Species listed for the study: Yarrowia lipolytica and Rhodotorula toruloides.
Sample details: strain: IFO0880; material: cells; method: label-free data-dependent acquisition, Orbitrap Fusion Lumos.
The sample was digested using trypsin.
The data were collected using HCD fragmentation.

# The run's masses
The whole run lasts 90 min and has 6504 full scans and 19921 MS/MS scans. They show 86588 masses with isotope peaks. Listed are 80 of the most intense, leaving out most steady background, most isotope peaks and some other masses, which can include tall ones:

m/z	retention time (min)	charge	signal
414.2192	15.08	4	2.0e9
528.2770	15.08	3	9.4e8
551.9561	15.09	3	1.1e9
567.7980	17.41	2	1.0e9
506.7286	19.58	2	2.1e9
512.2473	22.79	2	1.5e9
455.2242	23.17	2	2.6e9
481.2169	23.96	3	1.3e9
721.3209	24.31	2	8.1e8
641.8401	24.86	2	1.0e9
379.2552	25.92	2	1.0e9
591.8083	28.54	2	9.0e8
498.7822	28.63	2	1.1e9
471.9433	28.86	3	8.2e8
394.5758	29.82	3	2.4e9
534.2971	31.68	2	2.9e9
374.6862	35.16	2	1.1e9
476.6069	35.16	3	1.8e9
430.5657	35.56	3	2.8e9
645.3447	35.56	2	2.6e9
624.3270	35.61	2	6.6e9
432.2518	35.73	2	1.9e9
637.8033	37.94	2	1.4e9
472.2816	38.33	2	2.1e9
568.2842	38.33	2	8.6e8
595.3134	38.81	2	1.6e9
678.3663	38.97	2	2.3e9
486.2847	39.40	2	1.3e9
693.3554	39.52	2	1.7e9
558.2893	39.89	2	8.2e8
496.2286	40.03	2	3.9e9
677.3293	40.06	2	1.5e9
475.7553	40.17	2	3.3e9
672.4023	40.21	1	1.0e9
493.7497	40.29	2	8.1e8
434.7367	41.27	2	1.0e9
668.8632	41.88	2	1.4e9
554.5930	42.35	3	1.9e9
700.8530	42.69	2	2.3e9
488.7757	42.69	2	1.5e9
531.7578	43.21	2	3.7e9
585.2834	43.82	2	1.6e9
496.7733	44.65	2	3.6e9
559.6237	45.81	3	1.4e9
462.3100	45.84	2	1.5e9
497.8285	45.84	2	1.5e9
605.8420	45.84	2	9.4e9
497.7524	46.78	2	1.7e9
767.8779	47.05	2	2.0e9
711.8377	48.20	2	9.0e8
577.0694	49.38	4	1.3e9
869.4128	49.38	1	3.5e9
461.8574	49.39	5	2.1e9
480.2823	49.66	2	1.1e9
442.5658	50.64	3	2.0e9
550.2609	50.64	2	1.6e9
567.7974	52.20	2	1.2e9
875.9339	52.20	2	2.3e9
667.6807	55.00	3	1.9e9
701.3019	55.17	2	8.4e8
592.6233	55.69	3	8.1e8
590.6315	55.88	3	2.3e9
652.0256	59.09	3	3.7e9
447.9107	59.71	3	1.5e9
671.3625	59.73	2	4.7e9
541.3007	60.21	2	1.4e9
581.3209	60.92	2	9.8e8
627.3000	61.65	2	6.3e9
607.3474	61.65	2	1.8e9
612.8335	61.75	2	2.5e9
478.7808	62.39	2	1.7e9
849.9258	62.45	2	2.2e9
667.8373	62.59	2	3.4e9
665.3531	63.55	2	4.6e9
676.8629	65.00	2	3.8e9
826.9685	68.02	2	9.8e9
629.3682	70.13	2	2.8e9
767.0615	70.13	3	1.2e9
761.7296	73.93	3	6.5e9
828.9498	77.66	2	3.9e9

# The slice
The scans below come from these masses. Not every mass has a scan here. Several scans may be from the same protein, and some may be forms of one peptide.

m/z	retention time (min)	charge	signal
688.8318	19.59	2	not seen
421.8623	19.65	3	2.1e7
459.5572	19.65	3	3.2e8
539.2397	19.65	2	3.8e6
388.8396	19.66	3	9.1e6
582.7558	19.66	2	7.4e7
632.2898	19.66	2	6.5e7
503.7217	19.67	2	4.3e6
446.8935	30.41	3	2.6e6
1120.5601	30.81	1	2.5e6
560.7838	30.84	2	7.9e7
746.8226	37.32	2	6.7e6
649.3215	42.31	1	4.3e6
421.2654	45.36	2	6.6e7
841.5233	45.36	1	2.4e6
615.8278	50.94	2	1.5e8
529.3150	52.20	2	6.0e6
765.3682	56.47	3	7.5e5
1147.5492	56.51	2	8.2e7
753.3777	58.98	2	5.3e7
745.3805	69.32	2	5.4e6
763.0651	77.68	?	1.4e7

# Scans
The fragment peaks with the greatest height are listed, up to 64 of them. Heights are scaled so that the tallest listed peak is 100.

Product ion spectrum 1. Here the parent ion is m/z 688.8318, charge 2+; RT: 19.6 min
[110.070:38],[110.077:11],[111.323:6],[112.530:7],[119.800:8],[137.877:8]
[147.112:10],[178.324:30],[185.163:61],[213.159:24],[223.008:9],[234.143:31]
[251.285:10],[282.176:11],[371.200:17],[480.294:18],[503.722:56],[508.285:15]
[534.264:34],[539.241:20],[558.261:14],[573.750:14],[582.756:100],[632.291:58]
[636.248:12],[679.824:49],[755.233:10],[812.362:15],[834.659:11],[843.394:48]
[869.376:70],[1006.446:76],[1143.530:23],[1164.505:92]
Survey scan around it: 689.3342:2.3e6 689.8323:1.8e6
Explained peaks:
mz,ion
110.070,imm. H
147.112,y1
185.163,a2
213.159,b2
234.143,y2
282.176,b3-H2O
371.200,y3
480.294,a5
503.722,y8++
508.285,b5
534.264,y4
539.241,y9++
573.750,y10-H2O++
582.756,y10++
632.291,y11++
679.824,precursor-H2O++
812.362,y6
843.394,b8
869.376,y7
1006.446,b9
1143.530,b10
1164.505,y10
Candidate peptides:
1) IVSAHGYDYHSK [99%]
From: Aminoimidazole ribonucleotide synthetase (FGENESH: predicted gene_5.449, A0A0K3CDP7)

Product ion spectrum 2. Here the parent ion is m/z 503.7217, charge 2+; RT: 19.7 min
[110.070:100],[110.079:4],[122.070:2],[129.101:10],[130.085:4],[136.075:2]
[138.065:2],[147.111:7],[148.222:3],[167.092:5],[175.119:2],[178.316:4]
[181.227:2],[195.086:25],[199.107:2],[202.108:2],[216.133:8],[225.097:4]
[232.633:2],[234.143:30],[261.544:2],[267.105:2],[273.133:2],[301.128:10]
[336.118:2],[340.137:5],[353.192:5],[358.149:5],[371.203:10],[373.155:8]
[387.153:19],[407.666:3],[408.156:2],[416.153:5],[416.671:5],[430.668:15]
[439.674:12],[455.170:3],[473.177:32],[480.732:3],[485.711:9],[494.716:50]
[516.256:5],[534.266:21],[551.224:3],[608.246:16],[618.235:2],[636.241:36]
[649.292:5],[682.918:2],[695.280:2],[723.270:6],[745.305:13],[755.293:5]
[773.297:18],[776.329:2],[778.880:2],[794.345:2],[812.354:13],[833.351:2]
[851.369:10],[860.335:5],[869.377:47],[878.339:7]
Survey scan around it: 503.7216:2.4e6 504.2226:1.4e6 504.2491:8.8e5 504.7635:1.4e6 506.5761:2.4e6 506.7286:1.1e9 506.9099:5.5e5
Compared with scan 1, this peptide measures about 370.22 Da lighter. The peaks in common include scan 1's y1, y2, y3, y4, y6 and y7. Moved by the same mass: scan 1's b8 to 473.177 (b4 here), b9 to 636.241 (b5 here), b10 to 773.297 (b6 here).
Explained peaks:
mz,ion
110.070,imm. H
129.101,y1-H2O
130.085,y1-NH3
136.075,imm. Y
147.111,y1
167.092,a2
195.086,b2
216.133,y2-H2O
225.097,int HS
234.143,y2
273.133,int YH-CO
301.128,int YH
336.118,int GYD
340.137,b3-H2O
353.192,y3-H2O
358.149,b3
371.203,y3
387.153,b6++
416.153,int DYH
430.668,b7++
455.170,b4-H2O
473.177,b4
494.716,precursor-H2O++
516.256,y4-H2O
534.266,y4
608.246,a5
618.235,b5-H2O
636.241,b5
649.292,y5
745.305,a6
755.293,b6-H2O
773.297,b6
794.345,y6-H2O
812.354,y6
851.369,y7-H2O
860.335,b7
869.377,y7
Candidate peptides:
1) HGYDYHSK [99%]
From: Aminoimidazole ribonucleotide synthetase (FGENESH: predicted gene_5.449, A0A0K3CDP7)

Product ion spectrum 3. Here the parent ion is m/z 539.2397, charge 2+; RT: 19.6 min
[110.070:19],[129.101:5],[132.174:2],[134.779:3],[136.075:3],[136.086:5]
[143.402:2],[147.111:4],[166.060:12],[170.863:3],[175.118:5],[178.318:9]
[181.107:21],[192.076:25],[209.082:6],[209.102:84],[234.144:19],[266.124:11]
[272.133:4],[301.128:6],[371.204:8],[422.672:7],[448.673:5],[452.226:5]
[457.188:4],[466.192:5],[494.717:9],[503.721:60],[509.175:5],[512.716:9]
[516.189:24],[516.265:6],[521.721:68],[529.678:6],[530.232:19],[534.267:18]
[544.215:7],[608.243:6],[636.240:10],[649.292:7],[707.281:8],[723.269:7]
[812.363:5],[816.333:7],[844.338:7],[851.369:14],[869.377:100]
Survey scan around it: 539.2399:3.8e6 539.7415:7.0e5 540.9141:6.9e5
Against scan 2, this peptide measures about 71.04 Da heavier. The two peak together, so the shorter may have broken off the longer in the ion source. Shared peaks include that scan's y1, y2, y3, y4, y5, y6 and y7. Shifted by that mass, divided by the ion's charge: that scan's b2 to 266.124 (b3 here), b4 to 544.215 (b5 here), b5 to 707.281 (b6 here), b6 to 844.338 (b7 here), b6++ to 422.672 (b7++ here).
Explained peaks:
mz,ion
110.070,imm. H
129.101,y1-H2O
136.075,imm. Y
147.111,y1
181.107,a2
209.102,b2
234.144,y2
266.124,b3
301.128,int YH
371.204,y3
422.672,b7++
457.188,b8-H2O++
466.192,b8++
494.717,y8-H2O++
503.721,y8++
530.232,precursor-H2O++
534.267,y4
544.215,b5
649.292,y5
707.281,b6
812.363,y6
844.338,b7
851.369,y7-H2O
869.377,y7
Candidate peptides:
1) AHGYDYHSK [99%]
From: Aminoimidazole ribonucleotide synthetase (FGENESH: predicted gene_5.449, A0A0K3CDP7)

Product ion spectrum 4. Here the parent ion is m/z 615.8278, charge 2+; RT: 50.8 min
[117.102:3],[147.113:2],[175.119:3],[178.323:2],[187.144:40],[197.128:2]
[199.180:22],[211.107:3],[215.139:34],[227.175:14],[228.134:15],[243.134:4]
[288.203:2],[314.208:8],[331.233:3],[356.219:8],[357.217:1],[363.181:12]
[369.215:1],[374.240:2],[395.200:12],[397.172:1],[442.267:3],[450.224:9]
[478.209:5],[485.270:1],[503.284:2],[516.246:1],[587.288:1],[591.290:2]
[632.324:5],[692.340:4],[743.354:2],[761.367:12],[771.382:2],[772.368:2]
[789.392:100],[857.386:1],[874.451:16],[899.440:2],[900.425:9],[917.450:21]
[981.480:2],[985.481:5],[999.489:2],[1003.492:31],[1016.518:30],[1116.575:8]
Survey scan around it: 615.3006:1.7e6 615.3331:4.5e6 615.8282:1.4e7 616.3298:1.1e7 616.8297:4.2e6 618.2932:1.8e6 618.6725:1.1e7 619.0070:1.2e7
Explained peaks:
mz,ion
175.119,y1
187.144,a2
197.128,b2-H2O
215.139,b2
228.134,int VQ
314.208,b3
363.181,y3
395.200,y7++
442.267,b4
450.224,y8-H2O++
478.209,y4
591.290,y5
692.340,y6
771.382,y7-H2O
772.368,y7-NH3
789.392,y7
899.440,y8-H2O
900.425,y8-NH3
917.450,y8
999.489,y9-NH3
1016.518,y9
Candidate peptides:
1) TIVQPTIDGMR [99%]
From: Aminoimidazole ribonucleotide synthetase (FGENESH: predicted gene_5.449, A0A0K3CDP7)
Apparently also in the isolation window: ILEIEEEQVK [z=2] - y1 147.113, b2 227.175, b3 356.219, y3 374.240, y4 503.284, y5 632.324, y6 761.367, y7 874.451, y8 1003.492, y9 1116.575

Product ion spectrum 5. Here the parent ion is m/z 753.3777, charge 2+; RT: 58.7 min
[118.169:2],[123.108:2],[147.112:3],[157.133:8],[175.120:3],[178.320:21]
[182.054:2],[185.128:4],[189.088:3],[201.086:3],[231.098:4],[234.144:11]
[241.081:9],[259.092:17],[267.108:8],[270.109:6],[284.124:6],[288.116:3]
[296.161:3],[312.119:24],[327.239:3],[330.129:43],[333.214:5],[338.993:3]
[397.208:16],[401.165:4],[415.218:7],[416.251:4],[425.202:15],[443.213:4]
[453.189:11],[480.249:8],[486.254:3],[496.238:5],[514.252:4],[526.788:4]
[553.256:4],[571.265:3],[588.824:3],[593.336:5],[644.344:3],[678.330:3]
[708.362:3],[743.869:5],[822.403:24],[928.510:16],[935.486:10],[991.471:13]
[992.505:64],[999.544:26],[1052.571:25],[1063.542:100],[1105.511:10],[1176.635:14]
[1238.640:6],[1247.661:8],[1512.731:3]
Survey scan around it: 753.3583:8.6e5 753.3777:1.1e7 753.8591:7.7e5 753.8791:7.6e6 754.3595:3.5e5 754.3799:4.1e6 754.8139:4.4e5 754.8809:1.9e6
Explained peaks:
mz,ion
147.112,y1
157.133,int AI-CO
185.128,int AI
201.086,int EA
231.098,a2
234.144,y2
241.081,b2-H2O
259.092,b2
312.119,b3-H2O
330.129,b3
333.214,y3
415.218,a4
416.251,y4-CH4SO
425.202,b4-H2O
443.213,b4
480.249,y4
486.254,a5
496.238,b5-H2O
514.252,b5
553.256,b6-H2O
571.265,b6
588.824,y11++
593.336,y5
708.362,y6
822.403,y7
928.510,y9-CH4SO
935.486,y8
992.505,y9
999.544,y10-CH4SO
1063.542,y10
1176.635,y11
1247.661,y12
Candidate peptides:
1) EEAIAGLNDIM(ox)VSK [99%]
From: Aminoimidazole ribonucleotide synthetase (FGENESH: predicted gene_5.449, A0A0K3CDP7)

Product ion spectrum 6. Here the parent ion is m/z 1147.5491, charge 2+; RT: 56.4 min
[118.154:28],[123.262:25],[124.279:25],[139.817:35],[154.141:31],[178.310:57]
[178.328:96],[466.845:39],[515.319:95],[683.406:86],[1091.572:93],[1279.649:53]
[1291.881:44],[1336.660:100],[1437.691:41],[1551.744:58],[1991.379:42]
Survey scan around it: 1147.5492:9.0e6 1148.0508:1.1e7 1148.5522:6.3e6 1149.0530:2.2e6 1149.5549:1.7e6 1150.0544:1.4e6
Explained peaks:
mz,ion
515.319,y5
683.406,y7
1091.572,y11
1279.649,y13
1336.660,y14
1437.691,y15
1551.744,y16
Candidate peptides:
1) IGEGDTGLNTGGMGTYSPAPVATK [90%]
From: Aminoimidazole ribonucleotide synthetase (FGENESH: predicted gene_5.449, A0A0K3CDP7)

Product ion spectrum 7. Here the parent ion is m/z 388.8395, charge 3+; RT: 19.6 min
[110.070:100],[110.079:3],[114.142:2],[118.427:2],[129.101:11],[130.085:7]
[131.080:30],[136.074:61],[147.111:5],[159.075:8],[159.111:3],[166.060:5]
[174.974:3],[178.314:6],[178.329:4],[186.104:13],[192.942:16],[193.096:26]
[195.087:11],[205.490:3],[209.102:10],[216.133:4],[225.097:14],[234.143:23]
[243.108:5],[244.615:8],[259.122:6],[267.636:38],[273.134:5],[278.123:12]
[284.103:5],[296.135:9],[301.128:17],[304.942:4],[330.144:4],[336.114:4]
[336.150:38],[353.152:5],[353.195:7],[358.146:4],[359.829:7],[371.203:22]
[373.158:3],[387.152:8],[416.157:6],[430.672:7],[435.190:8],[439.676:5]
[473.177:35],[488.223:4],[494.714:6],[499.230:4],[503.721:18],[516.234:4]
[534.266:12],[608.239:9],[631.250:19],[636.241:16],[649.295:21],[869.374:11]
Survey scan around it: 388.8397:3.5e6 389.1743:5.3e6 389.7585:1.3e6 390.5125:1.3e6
Relative to scan 3, this peptide measures about 87.03 Da heavier. The two peak together, so the shorter may have broken off the longer in the ion source. Shared peaks include that scan's y1, y2, y3, y4, y5, y7 and y8++. Moved by the same mass: that scan's b2 to 296.135 (b3 here), b3 to 353.152 (b4 here), b5 to 631.250 (b6 here).
Explained peaks:
mz,ion
110.070,imm. H
129.101,y1-H2O
130.085,y1-NH3
131.080,a2
136.074,imm. Y
147.111,y1
159.075,b2
186.104,y3++
195.087,int HG
209.102,int AH
216.133,y2-H2O
225.097,int HS
234.143,y2
259.122,y4-NH3++
267.636,y4++
273.134,int YH-CO
278.123,b3-H2O
296.135,b3
301.128,int YH
336.150,y8+++
353.152,b4
353.195,y3-H2O
358.146,int HGY
359.829,y9+++
371.203,y3
416.157,int DYH
435.190,y7++
473.177,int HGYD
494.714,y8-H2O++
503.721,y8++
534.266,y4
631.250,b6
649.295,y5
869.374,y7
Candidate peptides:
1) SAHGYDYHSK [99%]
From: Aminoimidazole ribonucleotide synthetase (FGENESH: predicted gene_5.449, A0A0K3CDP7)

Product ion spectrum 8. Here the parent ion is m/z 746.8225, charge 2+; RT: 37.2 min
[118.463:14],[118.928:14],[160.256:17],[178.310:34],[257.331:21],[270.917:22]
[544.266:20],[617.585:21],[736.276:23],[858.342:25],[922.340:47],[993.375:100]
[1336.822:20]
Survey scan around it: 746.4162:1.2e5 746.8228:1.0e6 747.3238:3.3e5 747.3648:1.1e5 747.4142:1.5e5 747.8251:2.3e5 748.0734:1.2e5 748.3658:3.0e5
Explained peaks:
mz,ion
736.276,y5
858.342,y7-CH4SO
922.340,y7
993.375,y8
Candidate peptides:
1) IGETVAGEGC(nem)EM(ox)R [90%]
From: Aminoimidazole ribonucleotide synthetase (FGENESH: predicted gene_5.449, A0A0K3CDP7)

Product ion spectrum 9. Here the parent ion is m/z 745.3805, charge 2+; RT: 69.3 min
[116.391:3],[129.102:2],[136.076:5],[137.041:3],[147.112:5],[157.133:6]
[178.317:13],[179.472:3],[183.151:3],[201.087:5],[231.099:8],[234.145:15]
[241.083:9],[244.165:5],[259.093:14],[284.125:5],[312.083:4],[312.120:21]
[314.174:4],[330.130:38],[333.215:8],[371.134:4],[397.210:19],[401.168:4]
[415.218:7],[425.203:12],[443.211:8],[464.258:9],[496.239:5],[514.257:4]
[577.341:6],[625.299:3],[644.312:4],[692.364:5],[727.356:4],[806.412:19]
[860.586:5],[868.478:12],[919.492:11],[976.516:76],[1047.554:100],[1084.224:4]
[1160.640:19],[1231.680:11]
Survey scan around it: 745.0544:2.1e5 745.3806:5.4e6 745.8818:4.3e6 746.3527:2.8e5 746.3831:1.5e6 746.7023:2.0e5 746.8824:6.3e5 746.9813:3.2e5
Against scan 5, the neutral mass is about 15.99 Da lighter. Shared peaks include that scan's b2, b3, b4, b5, y1, y2 and y3. Moved by the same mass: scan 5's y4 to 464.258, y5 to 577.341, y6 to 692.364, y7 to 806.412, y8 to 919.492.
Explained peaks:
mz,ion
129.102,y1-H2O
147.112,y1
201.087,int EA
231.099,a2
234.145,y2
241.083,b2-H2O
259.093,b2
312.120,b3-H2O
314.174,int EAI
330.130,b3
333.215,y3
415.218,a4
425.203,b4-H2O
443.211,b4
464.258,y4
496.239,b5-H2O
514.257,b5
577.341,y5
692.364,y6
806.412,y7
919.492,y8
976.516,y9
1047.554,y10
1160.640,y11
1231.680,y12
Candidate peptides:
1) EEAIAGLNDIMVSK [99%]
From: Aminoimidazole ribonucleotide synthetase (FGENESH: predicted gene_5.449, A0A0K3CDP7)

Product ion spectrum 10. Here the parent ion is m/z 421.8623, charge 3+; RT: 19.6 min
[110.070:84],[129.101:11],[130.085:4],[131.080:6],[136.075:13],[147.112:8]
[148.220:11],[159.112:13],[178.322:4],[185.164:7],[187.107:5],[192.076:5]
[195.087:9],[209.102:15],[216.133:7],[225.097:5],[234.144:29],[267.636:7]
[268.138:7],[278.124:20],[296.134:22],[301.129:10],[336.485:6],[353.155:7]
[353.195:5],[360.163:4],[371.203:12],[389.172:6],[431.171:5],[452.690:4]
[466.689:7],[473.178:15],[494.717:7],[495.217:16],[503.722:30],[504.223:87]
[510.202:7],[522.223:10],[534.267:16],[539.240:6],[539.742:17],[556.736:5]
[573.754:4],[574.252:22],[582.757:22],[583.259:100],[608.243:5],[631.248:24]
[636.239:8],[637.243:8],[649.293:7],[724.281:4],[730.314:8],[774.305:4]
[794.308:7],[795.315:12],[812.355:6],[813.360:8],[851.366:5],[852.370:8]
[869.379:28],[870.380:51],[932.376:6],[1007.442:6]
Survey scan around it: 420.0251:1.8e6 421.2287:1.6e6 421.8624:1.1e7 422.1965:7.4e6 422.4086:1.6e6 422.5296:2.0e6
Against scan 7, this peptide measures about 99.07 Da heavier. The two peak together, so the shorter may have broken off the longer in the ion source. The peaks in common include scan 7's y1, y2, y3, y4, y4++, y5, y7 and y8++. Shifted by that mass: scan 7's b6 to 730.314 (b7 here).
Explained peaks:
mz,ion
110.070,imm. H
129.101,y1-H2O
130.085,y1-NH3
136.075,imm. Y
147.112,y1
159.112,a2
187.107,b2
216.133,y2-H2O
234.144,y2
267.636,y4++
278.124,int SAH-H2O
296.134,int SAH
353.155,int SAHG
353.195,y3-H2O
371.203,y3
473.178,int HGYD
494.717,y8-H2O++
503.722,y8++
534.267,y4
539.240,y9++
573.754,y10-H2O++
582.757,y10++
649.293,y5
730.314,b7
812.355,y6
851.366,y7-H2O
869.379,y7
Candidate peptides:
1) VSAHGYDYHSK [99%]
From: Aminoimidazole ribonucleotide synthetase (FGENESH: predicted gene_5.449, A0A0K3CDP7)

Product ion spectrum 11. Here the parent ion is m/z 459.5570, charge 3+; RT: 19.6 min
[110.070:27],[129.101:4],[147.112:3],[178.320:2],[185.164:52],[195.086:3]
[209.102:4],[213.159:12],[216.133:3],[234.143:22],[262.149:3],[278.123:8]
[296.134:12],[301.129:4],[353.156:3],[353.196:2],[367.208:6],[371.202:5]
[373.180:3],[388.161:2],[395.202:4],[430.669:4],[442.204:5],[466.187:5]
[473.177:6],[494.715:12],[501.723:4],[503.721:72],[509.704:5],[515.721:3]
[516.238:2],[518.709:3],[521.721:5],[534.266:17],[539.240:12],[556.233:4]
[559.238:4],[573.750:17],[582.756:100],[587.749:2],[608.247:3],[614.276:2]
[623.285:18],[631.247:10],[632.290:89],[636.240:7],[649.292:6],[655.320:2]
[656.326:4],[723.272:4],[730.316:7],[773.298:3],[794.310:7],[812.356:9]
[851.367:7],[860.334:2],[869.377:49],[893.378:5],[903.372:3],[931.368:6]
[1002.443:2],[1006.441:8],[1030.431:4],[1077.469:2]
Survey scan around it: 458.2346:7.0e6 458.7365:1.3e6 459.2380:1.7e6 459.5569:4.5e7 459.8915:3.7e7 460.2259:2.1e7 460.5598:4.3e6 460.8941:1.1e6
Same neutral mass as scan 1, at another charge and at about the same time. Recurring here: that scan's y3, y4, y6, y7, y8++, y9++, y10++ and y11++.
Explained peaks:
mz,ion
110.070,imm. H
129.101,y1-H2O
147.112,y1
185.164,a2
195.086,int HG
209.102,int AH
213.159,b2
216.133,y2-H2O
234.143,y2
278.123,int SAH-H2O
296.134,int SAH
301.129,int YH
353.156,int SAHG
353.196,y3-H2O
371.202,y3
388.161,int YHS
395.202,int VSAH
473.177,int HGYD
494.715,y8-H2O++
503.721,y8++
534.266,y4
539.240,y9++
573.750,y10-H2O++
582.756,y10++
623.285,y11-H2O++
632.290,y11++
649.292,y5
812.356,y6
851.367,y7-H2O
869.377,y7
1006.441,y8
1077.469,y9
Candidate peptides:
1) IVSAHGYDYHSK [99%]
From: Aminoimidazole ribonucleotide synthetase (FGENESH: predicted gene_5.449, A0A0K3CDP7)

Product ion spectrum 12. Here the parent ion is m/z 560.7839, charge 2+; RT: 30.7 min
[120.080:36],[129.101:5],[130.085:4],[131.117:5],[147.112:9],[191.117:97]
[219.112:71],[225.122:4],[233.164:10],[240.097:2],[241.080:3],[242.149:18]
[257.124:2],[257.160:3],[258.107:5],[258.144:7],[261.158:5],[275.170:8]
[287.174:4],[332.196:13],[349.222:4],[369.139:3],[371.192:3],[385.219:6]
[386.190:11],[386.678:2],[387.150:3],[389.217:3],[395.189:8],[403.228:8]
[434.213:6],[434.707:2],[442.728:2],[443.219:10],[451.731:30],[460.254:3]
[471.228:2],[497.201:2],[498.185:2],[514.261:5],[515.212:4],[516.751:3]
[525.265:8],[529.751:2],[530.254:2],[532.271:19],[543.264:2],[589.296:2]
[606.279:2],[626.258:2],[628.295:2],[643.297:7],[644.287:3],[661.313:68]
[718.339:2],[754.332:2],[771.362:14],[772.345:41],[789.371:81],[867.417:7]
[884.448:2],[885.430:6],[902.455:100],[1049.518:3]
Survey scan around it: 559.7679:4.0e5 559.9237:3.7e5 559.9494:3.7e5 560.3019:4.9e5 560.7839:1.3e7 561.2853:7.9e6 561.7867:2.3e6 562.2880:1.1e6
Explained peaks:
mz,ion
120.080,imm. F
129.101,y1-H2O
130.085,y1-NH3
147.112,y1
191.117,a2
219.112,b2
233.164,int FL-CO
240.097,int QE-H2O
242.149,int LQ
257.124,int QQ
257.160,y2-H2O
258.107,int QE
258.144,y2-NH3
261.158,int FL
275.170,y2
332.196,b3
369.139,int QEE-H2O
371.192,int LQE
385.219,y3-H2O
386.678,y6-NH3++
387.150,int QEE
389.217,int FLQ
395.189,y6++
403.228,y3
442.728,y7-H2O++
443.219,y7-NH3++
451.731,y7++
460.254,b4
514.261,y4-H2O
515.212,int QEEQ
516.751,y8-NH3++
525.265,y8++
532.271,y4
589.296,b5
643.297,y5-H2O
644.287,y5-NH3
661.313,y5
718.339,b6
771.362,y6-H2O
772.345,y6-NH3
789.371,y6
884.448,y7-H2O
885.430,y7-NH3
902.455,y7
1049.518,y8
Candidate peptides:
1) AFLQEEQQK [99%]
From: Aminoimidazole ribonucleotide synthetase (FGENESH: predicted gene_5.449, A0A0K3CDP7)

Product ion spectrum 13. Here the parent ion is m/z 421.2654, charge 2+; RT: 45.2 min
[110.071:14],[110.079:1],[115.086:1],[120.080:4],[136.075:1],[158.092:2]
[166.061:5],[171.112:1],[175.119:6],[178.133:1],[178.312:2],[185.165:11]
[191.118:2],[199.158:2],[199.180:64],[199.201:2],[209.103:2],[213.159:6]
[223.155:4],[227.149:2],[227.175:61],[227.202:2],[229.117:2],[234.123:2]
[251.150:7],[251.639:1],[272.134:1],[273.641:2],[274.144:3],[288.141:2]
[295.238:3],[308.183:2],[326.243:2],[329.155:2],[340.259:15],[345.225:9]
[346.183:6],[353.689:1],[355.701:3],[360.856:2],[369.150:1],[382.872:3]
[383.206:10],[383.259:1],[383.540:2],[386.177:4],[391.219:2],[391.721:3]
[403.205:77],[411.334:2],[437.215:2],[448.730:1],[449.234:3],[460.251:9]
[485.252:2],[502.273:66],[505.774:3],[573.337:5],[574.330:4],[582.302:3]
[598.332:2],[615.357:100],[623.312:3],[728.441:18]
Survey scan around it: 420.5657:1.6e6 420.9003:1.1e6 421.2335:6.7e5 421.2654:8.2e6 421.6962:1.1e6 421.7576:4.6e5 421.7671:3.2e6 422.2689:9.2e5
Explained peaks:
mz,ion
158.092,y1-NH3
175.119,y1
185.165,int LV-CO
199.180,a2
213.159,int LV
227.175,b2
251.639,y6++
272.134,y3-NH3
308.183,y7++
326.243,int LLV
329.155,y4-NH3
340.259,b3
346.183,y4
386.177,y5-NH3
403.205,y5
502.273,y6
598.332,y7-NH3
615.357,y7
728.441,y8
Candidate peptides:
1) ILLVGGGGR [99%]
From: Aminoimidazole ribonucleotide synthetase (FGENESH: predicted gene_5.449, A0A0K3CDP7)

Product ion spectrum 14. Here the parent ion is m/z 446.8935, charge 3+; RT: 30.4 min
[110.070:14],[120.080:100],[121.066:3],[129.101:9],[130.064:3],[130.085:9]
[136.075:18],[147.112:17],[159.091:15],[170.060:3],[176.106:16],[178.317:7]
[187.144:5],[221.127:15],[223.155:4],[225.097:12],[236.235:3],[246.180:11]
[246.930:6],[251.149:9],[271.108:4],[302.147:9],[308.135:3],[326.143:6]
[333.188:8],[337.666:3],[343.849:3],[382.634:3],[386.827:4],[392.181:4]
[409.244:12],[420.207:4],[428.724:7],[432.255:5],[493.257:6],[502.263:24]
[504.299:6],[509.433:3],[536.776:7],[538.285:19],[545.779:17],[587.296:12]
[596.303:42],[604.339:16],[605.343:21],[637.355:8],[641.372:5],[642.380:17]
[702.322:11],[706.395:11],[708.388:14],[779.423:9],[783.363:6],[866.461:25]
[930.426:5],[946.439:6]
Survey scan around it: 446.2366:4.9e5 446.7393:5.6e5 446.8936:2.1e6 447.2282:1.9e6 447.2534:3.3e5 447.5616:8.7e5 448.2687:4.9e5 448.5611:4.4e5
Explained peaks:
mz,ion
110.070,imm. H
120.080,imm. F
129.101,y1-H2O
130.085,y1-NH3
136.075,imm. Y
147.112,y1
221.127,a2
225.097,int SH
246.180,y2
308.135,int TSH-H2O
326.143,int TSH
392.181,int VEY
409.244,y3
493.257,y9-H2O++
502.263,y9++
536.776,y10-H2O++
538.285,y4
545.779,y10++
587.296,y11-H2O++
596.303,y11++
637.355,y5
702.322,b7
708.388,y6
779.423,y7
866.461,y8
930.426,b9
Candidate peptides:
1) FTSHSAAVEYVK [99%]
From: Aminoimidazole ribonucleotide synthetase (FGENESH: predicted gene_5.449, A0A0K3CDP7)

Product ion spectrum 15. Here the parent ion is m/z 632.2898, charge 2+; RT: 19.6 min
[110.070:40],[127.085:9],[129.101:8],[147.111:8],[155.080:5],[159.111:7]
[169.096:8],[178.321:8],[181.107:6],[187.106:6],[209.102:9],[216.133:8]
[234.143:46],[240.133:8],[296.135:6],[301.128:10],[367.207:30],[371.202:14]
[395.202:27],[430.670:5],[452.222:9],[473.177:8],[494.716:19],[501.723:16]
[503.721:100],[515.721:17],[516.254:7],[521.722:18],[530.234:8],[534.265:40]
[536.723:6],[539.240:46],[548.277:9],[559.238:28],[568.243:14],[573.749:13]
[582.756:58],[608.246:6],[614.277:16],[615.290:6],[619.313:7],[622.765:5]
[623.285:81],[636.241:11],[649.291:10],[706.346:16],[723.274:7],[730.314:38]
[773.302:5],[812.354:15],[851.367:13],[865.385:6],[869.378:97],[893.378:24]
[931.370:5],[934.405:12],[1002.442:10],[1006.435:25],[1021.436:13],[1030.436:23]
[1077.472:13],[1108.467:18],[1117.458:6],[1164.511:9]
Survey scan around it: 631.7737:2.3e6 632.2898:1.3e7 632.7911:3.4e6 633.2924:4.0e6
Same neutral mass as scan 10, in a different charge state and at about the same time. Recurring here: scan 10's y3, y4, y5, y6, y7, y8++, y9++ and y10++.
Explained peaks:
mz,ion
110.070,imm. H
129.101,y1-H2O
147.111,y1
159.111,a2
169.096,b2-H2O
181.107,int AH-CO
187.106,b2
209.102,int AH
216.133,y2-H2O
234.143,y2
240.133,b3-H2O
296.135,int SAH
301.128,int YH
367.207,a4
371.202,y3
395.202,b4
452.222,b5
473.177,int HGYD
494.716,y8-H2O++
503.721,y8++
515.721,b9++
516.254,y4-H2O
530.234,y9-H2O++
534.265,y4
539.240,y9++
559.238,b10++
573.749,y10-H2O++
582.756,y10++
615.290,b6
623.285,precursor-H2O++
649.291,y5
730.314,b7
812.354,y6
851.367,y7-H2O
865.385,a8
869.378,y7
893.378,b8
1002.442,a9
1006.435,y8
1030.436,b9
1077.472,y9
1117.458,b10
1164.511,y10
Candidate peptides:
1) VSAHGYDYHSK [99%]
From: Aminoimidazole ribonucleotide synthetase (FGENESH: predicted gene_5.449, A0A0K3CDP7)

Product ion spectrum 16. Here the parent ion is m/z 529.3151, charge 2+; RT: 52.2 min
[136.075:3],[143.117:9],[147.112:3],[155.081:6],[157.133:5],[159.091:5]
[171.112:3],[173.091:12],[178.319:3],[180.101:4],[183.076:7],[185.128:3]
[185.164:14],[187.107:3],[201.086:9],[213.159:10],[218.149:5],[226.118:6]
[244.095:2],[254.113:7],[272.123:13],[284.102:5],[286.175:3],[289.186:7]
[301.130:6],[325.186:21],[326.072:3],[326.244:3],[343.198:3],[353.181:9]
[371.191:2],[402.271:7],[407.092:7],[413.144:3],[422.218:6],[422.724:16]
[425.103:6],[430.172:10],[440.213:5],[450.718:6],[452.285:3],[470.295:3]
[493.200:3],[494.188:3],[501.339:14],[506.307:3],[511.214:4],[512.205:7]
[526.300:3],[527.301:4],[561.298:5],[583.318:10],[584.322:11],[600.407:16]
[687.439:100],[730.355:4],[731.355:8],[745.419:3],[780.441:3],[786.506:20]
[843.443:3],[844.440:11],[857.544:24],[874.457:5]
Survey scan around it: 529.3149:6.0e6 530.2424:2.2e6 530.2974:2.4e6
Explained peaks:
mz,ion
143.117,int AV-CO
147.112,y1
157.133,int LA-CO
171.112,int AV
173.091,a2
183.076,b2-H2O
185.128,int LA
185.164,int VL-CO
187.107,int VS
201.086,b2
213.159,int VL
218.149,y2
254.113,b3-H2O
272.123,b3
286.175,int VSV
289.186,y3
343.198,a4
353.181,b4-H2O
371.191,b4
402.271,y4
440.213,b5-H2O
501.339,y5
600.407,y6
687.439,y7
786.506,y8
857.544,y9
Candidate peptides:
1) EAAVSVVLAAK [99%]
From: Aminoimidazole ribonucleotide synthetase (FGENESH: predicted gene_5.449, A0A0K3CDP7)

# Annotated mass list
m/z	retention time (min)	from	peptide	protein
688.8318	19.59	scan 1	IVSAHGYDYHSK	Aminoimidazole ribonucleotide synthetase (A0A0K3CDP7)
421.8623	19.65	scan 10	VSAHGYDYHSK	Aminoimidazole ribonucleotide synthetase (A0A0K3CDP7)
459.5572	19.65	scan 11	IVSAHGYDYHSK	Aminoimidazole ribonucleotide synthetase (A0A0K3CDP7)
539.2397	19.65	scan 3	AHGYDYHSK	Aminoimidazole ribonucleotide synthetase (A0A0K3CDP7)
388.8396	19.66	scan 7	SAHGYDYHSK	Aminoimidazole ribonucleotide synthetase (A0A0K3CDP7)
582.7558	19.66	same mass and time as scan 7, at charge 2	SAHGYDYHSK	Aminoimidazole ribonucleotide synthetase (A0A0K3CDP7)
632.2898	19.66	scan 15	VSAHGYDYHSK	Aminoimidazole ribonucleotide synthetase (A0A0K3CDP7)
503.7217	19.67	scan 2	HGYDYHSK	Aminoimidazole ribonucleotide synthetase (A0A0K3CDP7)
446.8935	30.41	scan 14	FTSHSAAVEYVK	Aminoimidazole ribonucleotide synthetase (A0A0K3CDP7)
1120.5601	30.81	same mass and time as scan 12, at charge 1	AFLQEEQQK	Aminoimidazole ribonucleotide synthetase (A0A0K3CDP7)
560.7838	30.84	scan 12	AFLQEEQQK	Aminoimidazole ribonucleotide synthetase (A0A0K3CDP7)
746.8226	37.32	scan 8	IGETVAGEGC(nem)EM(ox)R	Aminoimidazole ribonucleotide synthetase (A0A0K3CDP7)
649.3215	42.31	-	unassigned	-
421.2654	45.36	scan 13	ILLVGGGGR	Aminoimidazole ribonucleotide synthetase (A0A0K3CDP7)
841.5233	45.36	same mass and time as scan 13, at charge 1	ILLVGGGGR	Aminoimidazole ribonucleotide synthetase (A0A0K3CDP7)
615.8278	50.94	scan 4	TIVQPTIDGMR	Aminoimidazole ribonucleotide synthetase (A0A0K3CDP7)
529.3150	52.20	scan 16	EAAVSVVLAAK	Aminoimidazole ribonucleotide synthetase (A0A0K3CDP7)
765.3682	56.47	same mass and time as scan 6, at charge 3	IGEGDTGLNTGGMGTYSPAPVATK	Aminoimidazole ribonucleotide synthetase (A0A0K3CDP7)
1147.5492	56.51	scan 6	IGEGDTGLNTGGMGTYSPAPVATK	Aminoimidazole ribonucleotide synthetase (A0A0K3CDP7)
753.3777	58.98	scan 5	EEAIAGLNDIM(ox)VSK	Aminoimidazole ribonucleotide synthetase (A0A0K3CDP7)
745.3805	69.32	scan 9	EEAIAGLNDIMVSK	Aminoimidazole ribonucleotide synthetase (A0A0K3CDP7)
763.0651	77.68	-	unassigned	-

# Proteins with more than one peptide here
- Scans 1, 2, 3, 4, 5, 6, 7, 8, 9, 10, 11, 12, 13, 14, 15 and 16: 13 peptides of Aminoimidazole ribonucleotide synthetase (FGENESH: predicted gene_5.449, A0A0K3CDP7). These scans cover residues 15-23, 137-148, 174-187, 230-253, 262-272, 342-352, 434-442, 640-651 and 773-785 of its 796 residues.